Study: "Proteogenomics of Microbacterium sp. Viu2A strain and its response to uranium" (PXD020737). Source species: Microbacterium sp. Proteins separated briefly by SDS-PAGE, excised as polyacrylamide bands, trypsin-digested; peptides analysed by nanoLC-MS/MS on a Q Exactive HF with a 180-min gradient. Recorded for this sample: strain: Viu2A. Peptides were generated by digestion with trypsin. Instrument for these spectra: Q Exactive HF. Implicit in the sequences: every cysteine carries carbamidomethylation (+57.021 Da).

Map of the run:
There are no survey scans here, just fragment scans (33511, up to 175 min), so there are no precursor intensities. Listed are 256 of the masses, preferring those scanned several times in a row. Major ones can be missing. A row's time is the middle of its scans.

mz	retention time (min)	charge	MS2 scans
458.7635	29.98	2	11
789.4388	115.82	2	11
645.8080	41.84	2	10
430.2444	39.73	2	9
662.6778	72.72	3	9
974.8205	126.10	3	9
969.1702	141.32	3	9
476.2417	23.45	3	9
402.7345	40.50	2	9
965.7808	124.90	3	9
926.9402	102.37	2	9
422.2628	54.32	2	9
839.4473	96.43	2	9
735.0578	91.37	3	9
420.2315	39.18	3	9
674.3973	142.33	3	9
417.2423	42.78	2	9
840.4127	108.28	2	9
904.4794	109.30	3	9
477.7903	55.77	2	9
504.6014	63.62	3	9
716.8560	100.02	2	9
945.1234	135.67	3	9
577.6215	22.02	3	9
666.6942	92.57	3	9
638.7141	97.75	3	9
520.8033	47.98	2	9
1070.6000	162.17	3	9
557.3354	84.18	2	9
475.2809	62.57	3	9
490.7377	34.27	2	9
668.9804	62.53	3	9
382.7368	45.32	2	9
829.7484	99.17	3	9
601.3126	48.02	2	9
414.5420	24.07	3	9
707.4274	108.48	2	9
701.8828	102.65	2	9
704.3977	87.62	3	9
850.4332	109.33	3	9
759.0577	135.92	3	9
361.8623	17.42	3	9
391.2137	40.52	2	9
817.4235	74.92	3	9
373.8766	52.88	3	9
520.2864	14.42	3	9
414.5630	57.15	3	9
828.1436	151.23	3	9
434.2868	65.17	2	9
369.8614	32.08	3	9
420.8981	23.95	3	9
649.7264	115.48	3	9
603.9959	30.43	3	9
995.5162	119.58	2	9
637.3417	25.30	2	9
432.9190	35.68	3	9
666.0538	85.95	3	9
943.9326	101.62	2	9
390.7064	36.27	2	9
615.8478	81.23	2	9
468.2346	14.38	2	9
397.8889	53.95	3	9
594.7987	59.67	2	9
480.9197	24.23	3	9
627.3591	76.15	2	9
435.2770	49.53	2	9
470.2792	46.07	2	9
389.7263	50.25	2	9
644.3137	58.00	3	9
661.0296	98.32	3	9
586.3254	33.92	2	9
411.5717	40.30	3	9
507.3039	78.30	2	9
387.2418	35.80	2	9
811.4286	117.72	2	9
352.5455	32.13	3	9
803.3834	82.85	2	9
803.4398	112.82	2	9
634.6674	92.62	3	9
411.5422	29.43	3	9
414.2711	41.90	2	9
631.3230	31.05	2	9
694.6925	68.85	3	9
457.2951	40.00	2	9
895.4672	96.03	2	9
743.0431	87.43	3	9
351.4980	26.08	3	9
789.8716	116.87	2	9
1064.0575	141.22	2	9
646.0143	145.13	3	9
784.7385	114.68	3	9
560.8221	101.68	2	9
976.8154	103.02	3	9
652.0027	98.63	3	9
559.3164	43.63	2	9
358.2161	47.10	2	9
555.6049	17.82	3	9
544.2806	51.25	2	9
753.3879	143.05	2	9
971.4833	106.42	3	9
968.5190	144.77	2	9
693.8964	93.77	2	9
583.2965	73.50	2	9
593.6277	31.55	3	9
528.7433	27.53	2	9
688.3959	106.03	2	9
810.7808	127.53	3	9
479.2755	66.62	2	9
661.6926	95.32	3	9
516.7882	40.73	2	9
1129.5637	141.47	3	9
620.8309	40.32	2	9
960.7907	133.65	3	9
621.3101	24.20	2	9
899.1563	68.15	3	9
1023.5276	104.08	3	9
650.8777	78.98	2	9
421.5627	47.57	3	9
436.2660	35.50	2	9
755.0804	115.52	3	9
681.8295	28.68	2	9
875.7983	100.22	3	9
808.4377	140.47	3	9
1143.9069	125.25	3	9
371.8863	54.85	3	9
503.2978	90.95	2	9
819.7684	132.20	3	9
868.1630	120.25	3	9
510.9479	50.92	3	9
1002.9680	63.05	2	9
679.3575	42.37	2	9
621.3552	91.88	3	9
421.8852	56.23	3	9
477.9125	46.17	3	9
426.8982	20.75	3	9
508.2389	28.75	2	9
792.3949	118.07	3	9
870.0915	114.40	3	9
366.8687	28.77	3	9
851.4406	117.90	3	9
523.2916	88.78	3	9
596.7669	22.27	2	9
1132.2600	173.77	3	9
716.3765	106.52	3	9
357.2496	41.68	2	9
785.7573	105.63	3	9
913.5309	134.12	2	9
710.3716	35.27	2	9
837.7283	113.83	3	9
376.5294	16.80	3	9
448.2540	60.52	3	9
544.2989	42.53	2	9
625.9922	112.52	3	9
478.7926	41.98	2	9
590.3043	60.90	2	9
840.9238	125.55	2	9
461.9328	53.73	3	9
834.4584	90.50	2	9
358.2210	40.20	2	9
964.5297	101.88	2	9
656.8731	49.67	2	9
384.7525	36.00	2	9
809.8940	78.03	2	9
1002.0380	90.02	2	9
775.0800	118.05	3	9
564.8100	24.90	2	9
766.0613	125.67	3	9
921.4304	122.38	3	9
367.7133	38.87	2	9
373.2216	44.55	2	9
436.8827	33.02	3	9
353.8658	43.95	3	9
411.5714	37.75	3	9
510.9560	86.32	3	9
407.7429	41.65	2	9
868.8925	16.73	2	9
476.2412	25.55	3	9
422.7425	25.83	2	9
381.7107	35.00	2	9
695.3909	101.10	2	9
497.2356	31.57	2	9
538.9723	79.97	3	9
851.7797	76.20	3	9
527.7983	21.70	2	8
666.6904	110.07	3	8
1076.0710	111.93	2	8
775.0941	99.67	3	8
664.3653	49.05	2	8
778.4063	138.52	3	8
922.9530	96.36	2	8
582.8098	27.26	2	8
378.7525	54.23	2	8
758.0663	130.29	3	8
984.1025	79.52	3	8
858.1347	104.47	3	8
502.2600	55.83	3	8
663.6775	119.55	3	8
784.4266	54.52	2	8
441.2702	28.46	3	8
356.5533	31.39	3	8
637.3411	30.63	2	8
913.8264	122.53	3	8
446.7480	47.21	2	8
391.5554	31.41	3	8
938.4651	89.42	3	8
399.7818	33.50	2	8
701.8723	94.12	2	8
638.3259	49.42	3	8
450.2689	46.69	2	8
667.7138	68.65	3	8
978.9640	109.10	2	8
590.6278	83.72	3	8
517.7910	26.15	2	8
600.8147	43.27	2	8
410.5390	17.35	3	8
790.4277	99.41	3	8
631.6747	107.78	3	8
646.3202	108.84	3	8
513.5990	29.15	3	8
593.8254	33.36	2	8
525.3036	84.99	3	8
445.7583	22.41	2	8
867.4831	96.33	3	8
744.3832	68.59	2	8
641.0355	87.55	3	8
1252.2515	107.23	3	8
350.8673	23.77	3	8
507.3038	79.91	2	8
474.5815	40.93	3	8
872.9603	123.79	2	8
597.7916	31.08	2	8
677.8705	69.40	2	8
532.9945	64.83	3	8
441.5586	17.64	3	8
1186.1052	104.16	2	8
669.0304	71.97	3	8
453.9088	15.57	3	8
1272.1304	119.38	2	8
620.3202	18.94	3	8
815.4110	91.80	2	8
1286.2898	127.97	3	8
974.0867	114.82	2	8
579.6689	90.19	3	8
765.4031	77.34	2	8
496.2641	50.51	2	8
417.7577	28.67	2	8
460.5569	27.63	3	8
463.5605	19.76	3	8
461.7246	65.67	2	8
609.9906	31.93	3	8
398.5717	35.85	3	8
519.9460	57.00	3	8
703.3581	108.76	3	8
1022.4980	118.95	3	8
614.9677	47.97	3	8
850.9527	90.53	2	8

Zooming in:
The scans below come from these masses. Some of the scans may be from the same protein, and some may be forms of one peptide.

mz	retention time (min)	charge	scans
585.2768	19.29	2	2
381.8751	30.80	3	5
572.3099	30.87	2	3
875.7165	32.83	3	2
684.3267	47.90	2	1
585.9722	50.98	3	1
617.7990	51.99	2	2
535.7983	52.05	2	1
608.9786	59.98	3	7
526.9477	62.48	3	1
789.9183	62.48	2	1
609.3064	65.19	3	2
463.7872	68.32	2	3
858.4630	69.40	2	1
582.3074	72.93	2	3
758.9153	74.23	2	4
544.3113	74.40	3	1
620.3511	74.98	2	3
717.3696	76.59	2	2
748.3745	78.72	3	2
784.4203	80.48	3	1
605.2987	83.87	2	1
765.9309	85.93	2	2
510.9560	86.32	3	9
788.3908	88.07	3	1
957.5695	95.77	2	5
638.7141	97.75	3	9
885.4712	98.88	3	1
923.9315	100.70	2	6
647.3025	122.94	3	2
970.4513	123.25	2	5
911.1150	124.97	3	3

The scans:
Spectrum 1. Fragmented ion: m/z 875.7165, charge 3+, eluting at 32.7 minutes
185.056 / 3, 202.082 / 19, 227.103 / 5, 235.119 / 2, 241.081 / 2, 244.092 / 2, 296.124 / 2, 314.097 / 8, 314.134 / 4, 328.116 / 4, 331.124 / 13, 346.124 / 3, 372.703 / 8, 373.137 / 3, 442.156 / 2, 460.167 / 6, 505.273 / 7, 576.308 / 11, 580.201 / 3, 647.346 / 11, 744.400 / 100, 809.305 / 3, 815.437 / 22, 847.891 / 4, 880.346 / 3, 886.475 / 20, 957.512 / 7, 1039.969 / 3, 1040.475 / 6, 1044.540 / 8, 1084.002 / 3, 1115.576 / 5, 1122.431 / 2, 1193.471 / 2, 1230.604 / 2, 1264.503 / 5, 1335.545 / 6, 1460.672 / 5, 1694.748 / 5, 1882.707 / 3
Sequence: SNEESPESAPHDDDASAAAPAASATAR (prob. 99%)
Source protein: AI-2E family transporter (NMQ05_00535, A0ACD4B6A2, Microbacterium maritypicum)
Explained peaks: b2-NH3+ = 185.056 | b2+ = 202.082 | internal PE = 227.103 | internal PH = 235.119 | internal NE = 244.092 | internal ESP-H2O = 296.124 | b3-NH3+ = 314.097 | internal ESP = 314.134 | internal EES-H2O = 328.116 | b3+ = 331.124 | internal EES = 346.124 | y8++ = 372.703 | internal NEE = 373.137 | b4-H2O+ = 442.156 | b4+ = 460.167 | y5+ = 505.273 | y6+ = 576.308 | internal PHDDD = 580.201 | y7+ = 647.346 | y8+ = 744.400 | y9+ = 815.437 | y18++ = 847.891 | y10+ = 886.475 | y11+ = 957.512 | y22++ = 1039.969 | y22++ iso1 = 1040.475 | y12+ = 1044.540 | y13+ = 1115.576 | y14+ = 1230.604 | y16+ = 1460.672

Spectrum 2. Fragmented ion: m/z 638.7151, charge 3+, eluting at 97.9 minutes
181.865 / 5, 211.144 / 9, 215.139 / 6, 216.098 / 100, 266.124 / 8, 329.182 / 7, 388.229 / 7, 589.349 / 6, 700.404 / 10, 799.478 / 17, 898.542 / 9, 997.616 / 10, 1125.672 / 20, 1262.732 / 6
Sequence: TNIPLIHQVVVAQLAAAR (prob. 99%)
Source protein: Large ribosomal subunit protein uL4 (rplD, A0A4Y4B138, Microbacterium maritypicum)
Explained peaks: internal IP = 211.144 | b2+ = 216.098 | internal HQ = 266.124 | b3+ = 329.182 | y4+ = 388.229 | internal PLIHQ = 589.349 | y7+ = 700.404 | y8+ = 799.478 | y9+ = 898.542 | y10+ = 997.616 | y11+ = 1125.672 | y12+ = 1262.732

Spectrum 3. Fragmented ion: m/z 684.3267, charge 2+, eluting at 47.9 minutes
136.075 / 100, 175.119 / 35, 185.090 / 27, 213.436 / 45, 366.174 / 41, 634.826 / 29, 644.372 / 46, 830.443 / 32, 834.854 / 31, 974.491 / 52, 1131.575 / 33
Sequence: ETYGSADGVALER (prob. 90%)
Source protein: NAD(P)-dependent alcohol dehydrogenase (F6W70_01735, A0AAD3X2S2, Microbacterium maritypicum)
Explained peaks: imm. Y = 136.075 | y1+ = 175.119 | y6+ = 644.372 | y8+ = 830.443 | y10+ = 974.491

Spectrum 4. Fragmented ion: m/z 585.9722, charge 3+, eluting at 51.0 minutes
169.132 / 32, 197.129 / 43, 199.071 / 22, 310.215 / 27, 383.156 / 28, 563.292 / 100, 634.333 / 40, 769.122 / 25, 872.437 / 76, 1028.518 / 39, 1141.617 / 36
Sequence: ESTTPVLGVTHAPYQR (prob. 90%)
Source protein: Metallophosphoesterase (F6W70_03570, A0AAD3X3U0, Microbacterium maritypicum)
Explained peaks: internal PV-CO = 169.132 | internal PV = 197.129 | b2-H2O+ = 199.071 | internal PVL = 310.215 | y4+ = 563.292 | y5+ = 634.333 | y7+ = 872.437 | y9+ = 1028.518 | y10+ = 1141.617

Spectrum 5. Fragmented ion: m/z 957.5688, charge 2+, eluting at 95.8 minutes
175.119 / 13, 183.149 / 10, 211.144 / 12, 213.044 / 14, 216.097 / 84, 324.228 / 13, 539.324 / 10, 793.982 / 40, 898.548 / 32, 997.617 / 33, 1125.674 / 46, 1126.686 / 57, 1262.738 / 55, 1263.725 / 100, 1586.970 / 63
The same neutral mass as scan 2, at another charge, but 2 min earlier. The peaks in common include scan 2's b2+, y9+, y10+, y11+ and y12+.
Sequence: TNIPLIHQVVVAQLAAAR (prob. 90%)
Source protein: Large ribosomal subunit protein uL4 (rplD, A0A4Y4B138, Microbacterium maritypicum)
Explained peaks: y1+ = 175.119 | internal IP-CO = 183.149 | internal IP = 211.144 | b2+ = 216.097 | internal IPL = 324.228 | b5+ = 539.324 | y9+ = 898.548 | y10+ = 997.617 | y11+ = 1125.674 | y11+ iso1 = 1126.686 | y12+ = 1262.738

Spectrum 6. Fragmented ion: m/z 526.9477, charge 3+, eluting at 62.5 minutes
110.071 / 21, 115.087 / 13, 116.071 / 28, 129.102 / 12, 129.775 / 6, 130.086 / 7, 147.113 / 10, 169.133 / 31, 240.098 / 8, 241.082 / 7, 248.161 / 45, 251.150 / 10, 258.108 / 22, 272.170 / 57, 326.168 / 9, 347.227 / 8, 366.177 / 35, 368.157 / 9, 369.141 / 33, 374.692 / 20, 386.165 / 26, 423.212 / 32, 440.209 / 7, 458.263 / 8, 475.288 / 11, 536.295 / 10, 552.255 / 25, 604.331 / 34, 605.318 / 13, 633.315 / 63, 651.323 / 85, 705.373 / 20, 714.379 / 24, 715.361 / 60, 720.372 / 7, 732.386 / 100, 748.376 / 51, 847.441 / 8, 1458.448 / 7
Sequence: VWHLDPVQEQVTK (prob. 99%)
Source protein: Protoporphyrinogen oxidase (F6W70_01310, A0AAD3ZYL8, Microbacterium maritypicum)
Explained peaks: imm. H = 110.071 | y2-NH3++ = 116.071 | y1-H2O+ = 129.102 | y1-NH3+ = 130.086 | y1+ = 147.113 | internal QE-H2O = 240.098 | y2+ = 248.161 | internal HL = 251.150 | internal QE = 258.108 | b5++ = 326.168 | y3+ = 347.227 | internal HLD = 366.177 | internal QEQ-H2O = 368.157 | b6++ = 374.692 | internal QEQ = 386.165 | b3+ = 423.212 | y4-NH3+ = 458.263 | y4+ = 475.288 | b4+ = 536.295 | internal WHLD = 552.255 | y5+ = 604.331 | b5-H2O+ = 633.315 | b5+ = 651.323 | y6-H2O+ = 714.379 | y6-NH3+ = 715.361 | y6+ = 732.386 | b6+ = 748.376 | b7+ = 847.441

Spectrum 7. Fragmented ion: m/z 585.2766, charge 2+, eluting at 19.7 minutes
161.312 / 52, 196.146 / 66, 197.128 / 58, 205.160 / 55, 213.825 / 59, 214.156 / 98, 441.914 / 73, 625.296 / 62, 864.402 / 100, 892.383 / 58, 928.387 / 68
Sequence: QLSTDTTM(ox)TR (prob. 60%)
Source protein: non-specific serine/threonine protein kinase (MLI01_01260, A0A4Y4B0H0, Microbacterium maritypicum), if the peptide is right
Explained peaks: a2+ = 214.156 | y5+ = 625.296 | y8-CH4SO+ = 864.402 | y8+ = 928.387

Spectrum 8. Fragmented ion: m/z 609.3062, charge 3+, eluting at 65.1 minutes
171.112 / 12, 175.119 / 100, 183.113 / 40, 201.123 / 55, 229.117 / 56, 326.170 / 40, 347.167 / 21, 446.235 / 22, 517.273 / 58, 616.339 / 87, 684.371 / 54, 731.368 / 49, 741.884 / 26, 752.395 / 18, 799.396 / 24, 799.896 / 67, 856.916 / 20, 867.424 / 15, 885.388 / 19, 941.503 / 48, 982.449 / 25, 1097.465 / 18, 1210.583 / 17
Sequence: IDDN(deam)GNRVPLDVAVGDR (prob. 99%)
Source protein: Co-chaperone GroES (groES, A0ACD4B8W6, Microbacterium maritypicum)
Explained peaks: internal VA = 171.112 | y1+ = 175.119 | a2+ = 201.123 | b2+ = 229.117 | internal PLD = 326.170 | y3+ = 347.167 | y4+ = 446.235 | y5+ = 517.273 | y6+ = 616.339 | y13++ = 684.371 | y7+ = 731.368 | y14++ = 741.884 | y15++ = 799.396 | y16++ = 856.916 | y9+ = 941.503 | b9+ = 982.449

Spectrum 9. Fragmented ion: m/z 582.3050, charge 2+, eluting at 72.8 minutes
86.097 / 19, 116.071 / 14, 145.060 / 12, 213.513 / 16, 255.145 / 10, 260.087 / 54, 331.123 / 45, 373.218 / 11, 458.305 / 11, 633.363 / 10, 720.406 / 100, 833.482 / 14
Sequence: SGDAISFITPR (prob. 99%)
Source protein: ATP-dependent RNA helicase DeaD (deaD, A0AAD4A0C5, Microbacterium maritypicum)
Explained peaks: imm. L/I = 86.097 | b2+ = 145.060 | y2-NH3+ = 255.145 | b3+ = 260.087 | b4+ = 331.123 | y3+ = 373.218 | y5+ = 633.363 | y6+ = 720.406 | y7+ = 833.482

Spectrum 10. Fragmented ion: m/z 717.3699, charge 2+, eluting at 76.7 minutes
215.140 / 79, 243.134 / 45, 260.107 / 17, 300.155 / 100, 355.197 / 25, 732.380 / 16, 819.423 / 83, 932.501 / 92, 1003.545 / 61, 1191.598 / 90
Sequence: IEGMALSDATNALK (prob. 90%)
Source protein: non-specific serine/threonine protein kinase (MLI01_01260, A0A4Y4B0H0, Microbacterium maritypicum)
Explained peaks: a2+ = 215.140 | b2+ = 243.134 | internal GMA = 260.107 | b3+ = 300.155 | y7+ = 732.380 | y8+ = 819.423 | y9+ = 932.501 | y10+ = 1003.545 | y12+ = 1191.598

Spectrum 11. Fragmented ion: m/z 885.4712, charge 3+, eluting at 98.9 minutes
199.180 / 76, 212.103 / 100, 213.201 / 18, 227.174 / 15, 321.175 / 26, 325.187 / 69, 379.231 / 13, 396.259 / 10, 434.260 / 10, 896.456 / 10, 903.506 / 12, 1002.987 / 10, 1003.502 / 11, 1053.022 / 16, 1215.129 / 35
Sequence: IIPNLVNVSSERAQDDLAGLDLSSK (prob. 90%)
Source protein: non-specific serine/threonine protein kinase (MLI01_01260, A0A4Y4B0H0, Microbacterium maritypicum)
Explained peaks: a2+ = 199.180 | b2+ = 227.174 | y3+ = 321.175 | internal IPN = 325.187 | y4+ = 434.260 | y9+ = 903.506 | y19++ = 1002.987

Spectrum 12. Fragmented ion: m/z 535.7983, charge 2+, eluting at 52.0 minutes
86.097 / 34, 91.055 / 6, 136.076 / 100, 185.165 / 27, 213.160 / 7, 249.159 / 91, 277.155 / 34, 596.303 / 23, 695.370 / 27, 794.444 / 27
Sequence: YLVVSYAQK (prob. 90%)
Source protein: ATP-dependent RNA helicase DeaD (deaD, A0AAD4A0C5, Microbacterium maritypicum)
Explained peaks: imm. L/I = 86.097 | imm. Y = 136.076 | internal LV-CO = 185.165 | internal LV = 213.160 | a2+ = 249.159 | b2+ = 277.155 | y5+ = 596.303 | y6+ = 695.370 | y7+ = 794.444

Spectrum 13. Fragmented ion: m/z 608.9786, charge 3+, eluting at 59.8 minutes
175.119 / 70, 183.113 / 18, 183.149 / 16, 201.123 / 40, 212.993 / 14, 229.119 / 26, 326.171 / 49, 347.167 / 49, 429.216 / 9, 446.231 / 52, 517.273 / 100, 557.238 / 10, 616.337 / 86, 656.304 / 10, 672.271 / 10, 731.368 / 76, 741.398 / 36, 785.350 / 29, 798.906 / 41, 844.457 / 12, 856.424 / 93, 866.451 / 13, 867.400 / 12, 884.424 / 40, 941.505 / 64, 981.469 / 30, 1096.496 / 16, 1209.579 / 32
Compared with scan 8, the neutral mass is about 0.98 Da lighter. Shared peaks include scan 8's b2+, y1+, y3+, y4+, y5+, y6+, y7+ and y9+. Moved by the same mass, divided by the ion's charge: that scan's b9+ to 981.469, y14++ to 741.398, y15++ to 798.906, y16++ to 856.424.
Sequence: IDDNGNRVPLDVAVGDR (prob. 99%)
Source protein: Co-chaperone GroES (groES, A0ACD4B8W6, Microbacterium maritypicum)
Explained peaks: y1+ = 175.119 | a2+ = 201.123 | b2+ = 229.119 | internal PLD = 326.171 | y3+ = 347.167 | y4-NH3+ = 429.216 | y4+ = 446.231 | y5+ = 517.273 | y6+ = 616.337 | y7+ = 731.368 | y14++ = 741.398 | b7+ = 785.350 | y15++ = 798.906 | y8+ = 844.457 | y16++ = 856.424 | b8-NH3+ = 867.400 | b8+ = 884.424 | y9+ = 941.505 | b9+ = 981.469 | b11+ = 1209.579

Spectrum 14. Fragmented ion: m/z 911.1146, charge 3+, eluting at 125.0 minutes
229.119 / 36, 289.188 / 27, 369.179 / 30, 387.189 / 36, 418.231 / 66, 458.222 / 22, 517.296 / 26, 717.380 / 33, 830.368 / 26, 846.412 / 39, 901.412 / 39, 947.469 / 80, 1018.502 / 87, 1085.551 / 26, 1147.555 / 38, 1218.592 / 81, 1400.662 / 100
Sequence: LDSAIATGREAAEDLAEATEEAVEAAK (prob. 99%)
Source protein: Protoporphyrinogen oxidase (F6W70_01310, A0AAD3ZYL8, Microbacterium maritypicum)
Explained peaks: b2+ = 229.119 | y3+ = 289.188 | b4-H2O+ = 369.179 | b4+ = 387.189 | y4+ = 418.231 | y5+ = 517.296 | y7+ = 717.380 | y8+ = 846.412 | y9+ = 947.469 | y10+ = 1018.502 | b11+ = 1085.551 | y11+ = 1147.555 | y12+ = 1218.592 | b14+ = 1400.662

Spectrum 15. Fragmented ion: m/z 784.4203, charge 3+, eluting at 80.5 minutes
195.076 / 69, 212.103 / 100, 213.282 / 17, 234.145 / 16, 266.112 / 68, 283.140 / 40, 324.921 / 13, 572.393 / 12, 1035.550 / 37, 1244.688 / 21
Sequence: NPAPEEGVTLVPVRDETLSLSK (prob. 60%)
Source protein: RDD domain-containing protein (F6W70_12125, A0AAD3ZY81, Microbacterium maritypicum), if the peptide is right
Explained peaks: b2-NH3+ = 195.076 | b2+ = 212.103 | y2+ = 234.145 | b3-NH3+ = 266.112 | b3+ = 283.140 | y11+ = 1244.688

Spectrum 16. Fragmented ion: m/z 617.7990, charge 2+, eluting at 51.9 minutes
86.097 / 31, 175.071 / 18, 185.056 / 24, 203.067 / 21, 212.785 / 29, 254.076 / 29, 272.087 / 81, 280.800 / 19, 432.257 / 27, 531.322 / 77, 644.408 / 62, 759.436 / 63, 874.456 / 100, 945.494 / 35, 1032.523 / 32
Sequence: DSSADDIVTGVR (prob. 99%)
Source protein: DNA-binding response regulator (MLI01_31300, A0A4Y4B8N9, Microbacterium maritypicum)
Explained peaks: imm. L/I = 86.097 | a2+ = 175.071 | b2-H2O+ = 185.056 | b2+ = 203.067 | b3-H2O+ = 272.087 | y4+ = 432.257 | y5+ = 531.322 | y6+ = 644.408 | y7+ = 759.436 | y8+ = 874.456 | y9+ = 945.494 | y10+ = 1032.523

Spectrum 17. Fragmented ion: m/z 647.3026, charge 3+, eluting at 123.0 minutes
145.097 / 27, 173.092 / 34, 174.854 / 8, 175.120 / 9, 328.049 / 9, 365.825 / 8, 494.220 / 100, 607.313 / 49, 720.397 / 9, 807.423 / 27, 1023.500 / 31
Sequence: TAVDGINDMSESLLGMMR (prob. 90%)
Source protein: WXG100 family type VII secretion target (F6W70_12220, A0AAD3X157, Microbacterium maritypicum)
Explained peaks: a2+ = 145.097 | b2+ = 173.092 | y1+ = 175.120 | y4+ = 494.220 | y5+ = 607.313 | y6+ = 720.397 | y7+ = 807.423 | y9+ = 1023.500

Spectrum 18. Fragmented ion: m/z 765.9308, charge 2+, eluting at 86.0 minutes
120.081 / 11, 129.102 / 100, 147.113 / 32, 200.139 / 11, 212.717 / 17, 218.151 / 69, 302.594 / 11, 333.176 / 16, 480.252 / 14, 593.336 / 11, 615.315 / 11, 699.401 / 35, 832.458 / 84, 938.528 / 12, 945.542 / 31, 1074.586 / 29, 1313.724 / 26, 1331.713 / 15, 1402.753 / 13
Sequence: KAGSIELPAALFDAK (prob. 99%)
Source protein: Large ribosomal subunit protein uL4 (rplD, A0A4Y4B138, Microbacterium maritypicum)
Explained peaks: imm. F = 120.081 | y1-H2O+ = 129.102 | y1+ = 147.113 | b2+ = 200.139 | y2+ = 218.151 | y3+ = 333.176 | y4+ = 480.252 | y5+ = 593.336 | internal PAALFD = 615.315 | b7+ = 699.401 | y8+ = 832.458 | b10+ = 938.528 | y9+ = 945.542 | y10+ = 1074.586 | b13+ = 1313.724 | y13+ = 1331.713 | y14+ = 1402.753

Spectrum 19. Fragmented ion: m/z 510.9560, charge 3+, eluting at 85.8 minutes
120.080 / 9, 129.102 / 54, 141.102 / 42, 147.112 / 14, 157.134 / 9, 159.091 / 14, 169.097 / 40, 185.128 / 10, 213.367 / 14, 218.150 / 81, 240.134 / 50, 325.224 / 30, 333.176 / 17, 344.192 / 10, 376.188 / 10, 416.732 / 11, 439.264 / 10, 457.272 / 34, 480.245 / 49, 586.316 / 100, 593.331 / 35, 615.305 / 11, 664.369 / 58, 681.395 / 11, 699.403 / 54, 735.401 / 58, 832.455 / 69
The same neutral mass as scan 18, in a different charge state and at about the same time. The peaks in common include scan 18's b7+, y1+, y2+, y3+, y4+, y5+ and y8+.
Sequence: KAGSIELPAALFDAK (prob. 99%)
Source protein: Large ribosomal subunit protein uL4 (rplD, A0A4Y4B138, Microbacterium maritypicum)
Explained peaks: b3-H2O++ = 120.080 | y1-H2O+ = 129.102 | internal PA-CO = 141.102 | y1+ = 147.112 | internal AL-CO = 157.134 | internal PA = 169.097 | internal AL = 185.128 | y2+ = 218.150 | b3-NH3+ = 240.134 | y3+ = 333.176 | b4+ = 344.192 | internal LFD = 376.188 | y8++ = 416.732 | b5-H2O+ = 439.264 | b5+ = 457.272 | y4+ = 480.245 | b6+ = 586.316 | y5+ = 593.331 | y6+ = 664.369 | b7-H2O+ = 681.395 | b7+ = 699.403 | y7+ = 735.401 | y8+ = 832.455

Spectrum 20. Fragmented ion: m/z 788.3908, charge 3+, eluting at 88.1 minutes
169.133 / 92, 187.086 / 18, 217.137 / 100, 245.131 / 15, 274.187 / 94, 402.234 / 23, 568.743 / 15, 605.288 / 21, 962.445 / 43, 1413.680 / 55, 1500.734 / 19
Sequence: IMGDPVLHSPASPVDEITDDVR (prob. 90%)
Source protein: Peptide deformylase (def, A0AAD3X5E5, Microbacterium maritypicum)
Explained peaks: a2+ = 217.137 | b2+ = 245.131 | y2+ = 274.187 | y5+ = 605.288 | y8+ = 962.445 | y13+ = 1413.680 | y14+ = 1500.734

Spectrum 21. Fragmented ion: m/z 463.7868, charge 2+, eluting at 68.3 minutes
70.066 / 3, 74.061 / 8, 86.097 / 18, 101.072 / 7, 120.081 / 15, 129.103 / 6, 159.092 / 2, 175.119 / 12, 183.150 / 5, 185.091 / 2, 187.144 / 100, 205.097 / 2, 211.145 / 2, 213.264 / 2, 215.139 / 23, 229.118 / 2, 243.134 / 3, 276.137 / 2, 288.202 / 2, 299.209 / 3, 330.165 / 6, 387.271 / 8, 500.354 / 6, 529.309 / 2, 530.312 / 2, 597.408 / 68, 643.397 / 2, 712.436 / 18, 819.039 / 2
Sequence: TLDPIVLR (prob. 99%)
Source protein: non-specific serine/threonine protein kinase (MLI01_01260, A0A4Y4B0H0, Microbacterium maritypicum)
Explained peaks: imm. P = 70.066 | a1+ = 74.061 | imm. L/I = 86.097 | y1+ = 175.119 | internal PI-CO = 183.150 | a2+ = 187.144 | internal PI = 211.145 | b2+ = 215.139 | internal LD = 229.118 | y2+ = 288.202 | y5++ = 299.209 | b3+ = 330.165 | y3+ = 387.271 | y4+ = 500.354 | y5+ = 597.408 | y6+ = 712.436

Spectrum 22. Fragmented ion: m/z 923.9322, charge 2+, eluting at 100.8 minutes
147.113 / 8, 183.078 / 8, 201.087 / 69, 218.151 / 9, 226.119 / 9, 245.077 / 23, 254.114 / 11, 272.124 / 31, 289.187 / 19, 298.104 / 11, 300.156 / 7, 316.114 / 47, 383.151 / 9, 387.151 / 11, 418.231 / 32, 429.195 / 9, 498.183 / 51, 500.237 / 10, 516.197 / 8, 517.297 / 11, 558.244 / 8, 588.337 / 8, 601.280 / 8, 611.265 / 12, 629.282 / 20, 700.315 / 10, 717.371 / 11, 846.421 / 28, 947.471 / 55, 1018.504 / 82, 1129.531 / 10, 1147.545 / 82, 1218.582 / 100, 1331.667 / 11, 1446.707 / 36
Against scan 14, this peptide measures about 884.47 Da lighter. Shared peaks include that scan's y4+, y5+, y7+, y8+, y9+, y10+, y11+ and y12+. Moved by the same mass: scan 14's b14+ to 516.197 (b5+ here).
Sequence: EAAEDLAEATEEAVEAAK (prob. 99%)
Source protein: Protoporphyrinogen oxidase (F6W70_01310, A0AAD3ZYL8, Microbacterium maritypicum)
Explained peaks: y1+ = 147.113 | b2-H2O+ = 183.078 | b2+ = 201.087 | y2+ = 218.151 | internal ED = 245.077 | b3-H2O+ = 254.114 | b3+ = 272.124 | y3+ = 289.187 | internal AED-H2O = 298.104 | internal DLA = 300.156 | internal AED = 316.114 | b4-H2O+ = 383.151 | internal AAED = 387.151 | y4+ = 418.231 | internal AEDL = 429.195 | b5-H2O+ = 498.183 | b5+ = 516.197 | y5+ = 517.297 | y6+ = 588.337 | y12-NH3++ = 601.280 | b6-H2O+ = 611.265 | b6+ = 629.282 | b7+ = 700.315 | y7+ = 717.371 | y8+ = 846.421 | y9+ = 947.471 | y10+ = 1018.504 | y11-H2O+ = 1129.531 | y11+ = 1147.545 | y12+ = 1218.582 | y13+ = 1331.667 | y14+ = 1446.707

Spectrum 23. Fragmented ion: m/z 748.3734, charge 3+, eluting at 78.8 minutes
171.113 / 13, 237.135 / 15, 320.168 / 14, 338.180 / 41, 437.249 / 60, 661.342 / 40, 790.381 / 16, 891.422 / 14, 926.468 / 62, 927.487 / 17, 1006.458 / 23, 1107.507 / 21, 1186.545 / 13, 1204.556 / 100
Sequence: ISHVINFDIPTDTESYVHR (prob. 99%)
Source protein: ATP-dependent RNA helicase DeaD (deaD, A0AAD4A0C5, Microbacterium maritypicum)
Explained peaks: internal HV = 237.135 | b3-H2O+ = 320.168 | b3+ = 338.180 | b4+ = 437.249 | y5+ = 661.342 | y6+ = 790.381 | y7+ = 891.422 | b8+ = 926.468 | y8+ = 1006.458 | y9+ = 1107.507 | y10-H2O+ = 1186.545 | y10+ = 1204.556

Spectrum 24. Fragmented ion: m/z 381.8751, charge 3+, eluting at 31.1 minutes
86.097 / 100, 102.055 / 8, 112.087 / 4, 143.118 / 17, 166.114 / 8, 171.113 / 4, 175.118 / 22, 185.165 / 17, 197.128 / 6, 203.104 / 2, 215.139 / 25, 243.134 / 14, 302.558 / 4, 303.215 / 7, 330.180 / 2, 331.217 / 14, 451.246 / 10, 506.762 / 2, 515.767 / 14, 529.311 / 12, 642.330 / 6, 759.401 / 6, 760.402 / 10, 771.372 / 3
Sequence: IEIENVDRR (prob. 99%)
Source protein: Elongation factor P (efp, A0ACD4BA82, Microbacterium maritypicum)
Explained peaks: imm. L/I = 86.097 | imm. E = 102.055 | imm. R-NH3 = 112.087 | y2++ = 166.114 | y1+ = 175.118 | a2+ = 215.139 | b2+ = 243.134 | y5++ = 330.180 | y2+ = 331.217 | y7++ = 451.246 | y8-H2O++ = 506.762 | y8++ = 515.767 | y5-NH3+ = 642.330 | y6-NH3+ = 771.372

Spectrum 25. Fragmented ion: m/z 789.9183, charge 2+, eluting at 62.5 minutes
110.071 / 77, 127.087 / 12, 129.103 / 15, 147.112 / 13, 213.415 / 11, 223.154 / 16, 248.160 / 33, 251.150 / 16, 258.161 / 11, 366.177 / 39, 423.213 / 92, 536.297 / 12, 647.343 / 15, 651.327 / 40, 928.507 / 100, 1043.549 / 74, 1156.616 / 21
Same neutral mass as scan 6, in a different charge state and at about the same time. Shared peaks include scan 6's b3+, b4+, b5+, y1+ and y2+.
Sequence: VWHLDPVQEQVTK (prob. 99%)
Source protein: Protoporphyrinogen oxidase (F6W70_01310, A0AAD3ZYL8, Microbacterium maritypicum)
Explained peaks: imm. H = 110.071 | y1-H2O+ = 129.103 | y1+ = 147.112 | internal HL-CO = 223.154 | y2+ = 248.160 | internal HL = 251.150 | a2+ = 258.161 | internal HLD = 366.177 | b3+ = 423.213 | b4+ = 536.297 | y11++ = 647.343 | b5+ = 651.327 | y8+ = 928.507 | y10+ = 1156.616

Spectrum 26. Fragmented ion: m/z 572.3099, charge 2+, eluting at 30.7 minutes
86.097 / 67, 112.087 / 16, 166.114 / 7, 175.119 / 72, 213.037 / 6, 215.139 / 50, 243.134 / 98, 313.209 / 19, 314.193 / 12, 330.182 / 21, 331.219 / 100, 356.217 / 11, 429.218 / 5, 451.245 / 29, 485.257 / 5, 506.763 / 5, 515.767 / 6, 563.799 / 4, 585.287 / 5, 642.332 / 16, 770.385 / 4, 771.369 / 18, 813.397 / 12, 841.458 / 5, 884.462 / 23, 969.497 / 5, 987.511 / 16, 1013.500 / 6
Same neutral mass as scan 24, in a different charge state and at about the same time. Shared peaks include scan 24's b2+, y1+, y2+, y5++, y7++ and y8++.
Sequence: IEIENVDRR (prob. 99%)
Source protein: Elongation factor P (efp, A0ACD4BA82, Microbacterium maritypicum)
Explained peaks: imm. L/I = 86.097 | imm. R-NH3 = 112.087 | y1+ = 175.119 | a2+ = 215.139 | b2+ = 243.134 | y2-H2O+ = 313.209 | y2-NH3+ = 314.193 | y5++ = 330.182 | y2+ = 331.219 | b3+ = 356.217 | y3-NH3+ = 429.218 | y7++ = 451.245 | b4+ = 485.257 | y8-H2O++ = 506.763 | y8++ = 515.767 | p-NH3++ = 563.799 | y5-NH3+ = 642.332 | y6-H2O+ = 770.385 | y6-NH3+ = 771.369 | b7+ = 813.397 | y7-NH3+ = 884.462 | b8+ = 969.497 | y8-NH3+ = 1013.500

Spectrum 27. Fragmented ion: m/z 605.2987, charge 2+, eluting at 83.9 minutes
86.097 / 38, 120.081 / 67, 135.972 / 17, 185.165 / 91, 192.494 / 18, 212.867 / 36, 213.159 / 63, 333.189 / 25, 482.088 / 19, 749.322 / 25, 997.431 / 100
Sequence: LVFTWDDGTR (prob. 90%)
Source protein: RDD domain-containing protein (F6W70_12125, A0AAD3ZY81, Microbacterium maritypicum)
Explained peaks: imm. L/I = 86.097 | imm. F = 120.081 | a2+ = 185.165 | b2+ = 213.159 | y3+ = 333.189 | y6+ = 749.322 | y8+ = 997.431

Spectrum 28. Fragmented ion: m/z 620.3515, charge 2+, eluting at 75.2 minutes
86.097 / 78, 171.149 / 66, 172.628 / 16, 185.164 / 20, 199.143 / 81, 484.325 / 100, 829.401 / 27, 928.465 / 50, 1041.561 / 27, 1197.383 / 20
Sequence: VVIVDDDPLVR (prob. 90%)
Source protein: DNA-binding response regulator (MLI01_31300, A0A4Y4B8N9, Microbacterium maritypicum)
Explained peaks: imm. L/I = 86.097 | a2+ = 171.149 | b2+ = 199.143 | y4+ = 484.325 | y7+ = 829.401 | y8+ = 928.465 | y9+ = 1041.561

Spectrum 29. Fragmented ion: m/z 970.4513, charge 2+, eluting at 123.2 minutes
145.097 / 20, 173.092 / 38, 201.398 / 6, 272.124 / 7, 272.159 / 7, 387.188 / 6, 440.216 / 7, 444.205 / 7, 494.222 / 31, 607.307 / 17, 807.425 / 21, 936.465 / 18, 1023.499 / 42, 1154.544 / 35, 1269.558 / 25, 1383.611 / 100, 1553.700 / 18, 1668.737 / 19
The same neutral mass as scan 17, in a different charge state and at about the same time. The peaks in common include scan 17's b2+, y4+, y5+, y7+ and y9+.
Sequence: TAVDGINDMSESLLGMMR (prob. 99%)
Source protein: WXG100 family type VII secretion target (F6W70_12220, A0AAD3X157, Microbacterium maritypicum)
Explained peaks: a2+ = 145.097 | b2+ = 173.092 | internal VDG = 272.124 | b3+ = 272.159 | b4+ = 387.188 | b5+ = 444.205 | y4+ = 494.222 | y5+ = 607.307 | y7+ = 807.425 | y8+ = 936.465 | y9+ = 1023.499 | y10+ = 1154.544 | y11+ = 1269.558 | y12+ = 1383.611 | y14+ = 1553.700 | y15+ = 1668.737

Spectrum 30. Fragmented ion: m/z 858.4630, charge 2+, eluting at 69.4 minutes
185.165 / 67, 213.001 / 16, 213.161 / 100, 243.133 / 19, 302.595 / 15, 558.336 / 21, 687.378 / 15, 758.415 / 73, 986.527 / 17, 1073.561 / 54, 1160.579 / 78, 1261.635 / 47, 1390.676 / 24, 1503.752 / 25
Sequence: IVIETSSEVAEGNVIR (prob. 99%)
Source protein: non-specific serine/threonine protein kinase (MLI01_01260, A0A4Y4B0H0, Microbacterium maritypicum)
Explained peaks: a2+ = 185.165 | b2+ = 213.161 | internal IE = 243.133 | y5+ = 558.336 | y6+ = 687.378 | y7+ = 758.415 | y9+ = 986.527 | y10+ = 1073.561 | y11+ = 1160.579 | y12+ = 1261.635 | y13+ = 1390.676 | y14+ = 1503.752

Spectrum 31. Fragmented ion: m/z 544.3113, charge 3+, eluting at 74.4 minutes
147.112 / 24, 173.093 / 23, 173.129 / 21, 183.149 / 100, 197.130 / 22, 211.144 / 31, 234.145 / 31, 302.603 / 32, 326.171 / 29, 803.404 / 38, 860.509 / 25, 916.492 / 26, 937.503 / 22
Sequence: VPLDVAVGDRVLYSK (prob. 90%)
Source protein: Co-chaperone GroES (groES, A0ACD4B8W6, Microbacterium maritypicum)
Explained peaks: y1+ = 147.112 | b2+ = 197.130 | y2+ = 234.145 | internal PLD = 326.171 | y8+ = 937.503

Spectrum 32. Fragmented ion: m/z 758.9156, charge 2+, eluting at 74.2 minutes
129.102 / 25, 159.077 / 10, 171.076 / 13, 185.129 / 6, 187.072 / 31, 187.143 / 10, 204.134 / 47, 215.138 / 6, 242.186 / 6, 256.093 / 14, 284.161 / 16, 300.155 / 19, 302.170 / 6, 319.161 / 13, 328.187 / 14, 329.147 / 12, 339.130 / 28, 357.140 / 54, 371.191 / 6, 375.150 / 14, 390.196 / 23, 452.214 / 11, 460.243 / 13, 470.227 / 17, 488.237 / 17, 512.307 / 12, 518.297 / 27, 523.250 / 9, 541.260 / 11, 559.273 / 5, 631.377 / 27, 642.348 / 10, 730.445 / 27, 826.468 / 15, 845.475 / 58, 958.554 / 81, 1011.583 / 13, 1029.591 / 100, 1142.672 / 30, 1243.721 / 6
Sequence: ADSTLALDVLKADGK (prob. 99%)
Source protein: Large ribosomal subunit protein uL4 (rplD, A0A4Y4B138, Microbacterium maritypicum)
Explained peaks: y1-H2O+ = 129.102 | a2+ = 159.077 | internal LA = 185.129 | b2+ = 187.072 | internal TL-CO = 187.143 | y2+ = 204.134 | internal TL = 215.138 | internal LK = 242.186 | b3-H2O+ = 256.093 | internal STL-H2O = 284.161 | internal ALD = 300.155 | internal STL = 302.170 | y3+ = 319.161 | internal LDV = 328.187 | b4-H2O+ = 357.140 | b4+ = 375.150 | y4+ = 390.196 | a5+ = 460.243 | b5-H2O+ = 470.227 | b5+ = 488.237 | y5+ = 518.297 | b6-H2O+ = 541.260 | b6+ = 559.273 | y6+ = 631.377 | y7+ = 730.445 | y8+ = 845.475 | y9+ = 958.554 | y10-H2O+ = 1011.583 | y10+ = 1029.591 | y11+ = 1142.672 | y12+ = 1243.721

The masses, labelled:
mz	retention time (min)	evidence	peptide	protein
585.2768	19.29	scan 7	QLSTDTTM(ox)TR (uncertain)	non-specific serine/threonine protein kinase (A0A4Y4B0H0), if the peptide is right
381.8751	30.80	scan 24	IEIENVDRR	efp
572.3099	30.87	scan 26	IEIENVDRR	efp
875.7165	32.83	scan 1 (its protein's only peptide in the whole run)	SNEESPESAPHDDDASAAAPAASATAR	AI-2E family transporter (A0ACD4B6A2) (rests on one peptide)
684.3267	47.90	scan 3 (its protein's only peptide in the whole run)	ETYGSADGVALER	NAD(P)-dependent alcohol dehydrogenase (A0AAD3X2S2) (rests on one peptide)
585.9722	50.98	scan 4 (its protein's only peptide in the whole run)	ESTTPVLGVTHAPYQR	Metallophosphoesterase (A0AAD3X3U0) (rests on one peptide)
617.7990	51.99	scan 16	DSSADDIVTGVR	DNA-binding response regulator (A0A4Y4B8N9)
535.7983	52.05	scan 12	YLVVSYAQK	deaD
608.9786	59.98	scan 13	IDDNGNRVPLDVAVGDR	groES
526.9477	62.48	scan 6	VWHLDPVQEQVTK	Protoporphyrinogen oxidase (A0AAD3ZYL8)
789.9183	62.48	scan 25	VWHLDPVQEQVTK	Protoporphyrinogen oxidase (A0AAD3ZYL8)
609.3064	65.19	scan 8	IDDN(deam)GNRVPLDVAVGDR	groES
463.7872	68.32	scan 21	TLDPIVLR	non-specific serine/threonine protein kinase (A0A4Y4B0H0)
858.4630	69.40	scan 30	IVIETSSEVAEGNVIR	non-specific serine/threonine protein kinase (A0A4Y4B0H0)
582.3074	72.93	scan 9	SGDAISFITPR	deaD
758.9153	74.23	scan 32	ADSTLALDVLKADGK	rplD
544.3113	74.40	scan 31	VPLDVAVGDRVLYSK	groES
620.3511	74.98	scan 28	VVIVDDDPLVR	DNA-binding response regulator (A0A4Y4B8N9)
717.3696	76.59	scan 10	IEGMALSDATNALK	non-specific serine/threonine protein kinase (A0A4Y4B0H0)
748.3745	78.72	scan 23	ISHVINFDIPTDTESYVHR	deaD
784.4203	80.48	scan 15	NPAPEEGVTLVPVRDETLSLSK (uncertain)	RDD domain-containing protein (A0AAD3ZY81), if the peptide is right
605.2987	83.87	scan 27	LVFTWDDGTR	RDD domain-containing protein (A0AAD3ZY81)
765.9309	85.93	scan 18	KAGSIELPAALFDAK	rplD
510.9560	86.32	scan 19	KAGSIELPAALFDAK	rplD
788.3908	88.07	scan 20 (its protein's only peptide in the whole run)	IMGDPVLHSPASPVDEITDDVR	def (rests on one peptide)
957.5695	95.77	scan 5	TNIPLIHQVVVAQLAAAR	rplD
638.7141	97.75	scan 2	TNIPLIHQVVVAQLAAAR	rplD
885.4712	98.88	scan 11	IIPNLVNVSSERAQDDLAGLDLSSK	non-specific serine/threonine protein kinase (A0A4Y4B0H0)
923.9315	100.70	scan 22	EAAEDLAEATEEAVEAAK	Protoporphyrinogen oxidase (A0AAD3ZYL8)
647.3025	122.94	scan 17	TAVDGINDMSESLLGMMR	WXG100 family type VII secretion target (A0AAD3X157)
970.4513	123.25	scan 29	TAVDGINDMSESLLGMMR	WXG100 family type VII secretion target (A0AAD3X157)
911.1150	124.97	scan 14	LDSAIATGREAAEDLAEATEEAVEAAK	Protoporphyrinogen oxidase (A0AAD3ZYL8)

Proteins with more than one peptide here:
- Scans 2, 5, 18, 19 and 32: 3 peptides of Large ribosomal subunit protein uL4 (rplD, A0A4Y4B138, Microbacterium maritypicum). These scans cover residues 2-49 of its 220 residues.
- Scans 6, 14, 22 and 25: 3 peptides of Protoporphyrinogen oxidase (F6W70_01310, A0AAD3ZYL8, Microbacterium maritypicum). These scans cover residues 36-48 and 85-111 of its 150 residues.
- Scans 8, 13 and 31: 2 peptides of Co-chaperone GroES (groES, A0ACD4B8W6, Microbacterium maritypicum). These scans cover residues 50-71 of its 98 residues.
- Scans 9, 12 and 23: 3 peptides of ATP-dependent RNA helicase DeaD (deaD, A0AAD4A0C5, Microbacterium maritypicum). These scans cover residues 231-239, 321-339 and 349-359 of its 608 residues.
- Scans 10, 11, 21 and 30: 4 peptides of non-specific serine/threonine protein kinase (MLI01_01260, A0A4Y4B0H0, Microbacterium maritypicum). These scans cover residues 249-256, 367-407 and 438-451 of its 562 residues. Scan 7 may belong here too.
- Scans 16 and 28: 2 peptides of DNA-binding response regulator (MLI01_31300, A0A4Y4B8N9, Microbacterium maritypicum). These scans cover residues 6-16 and 107-118 of its 218 residues.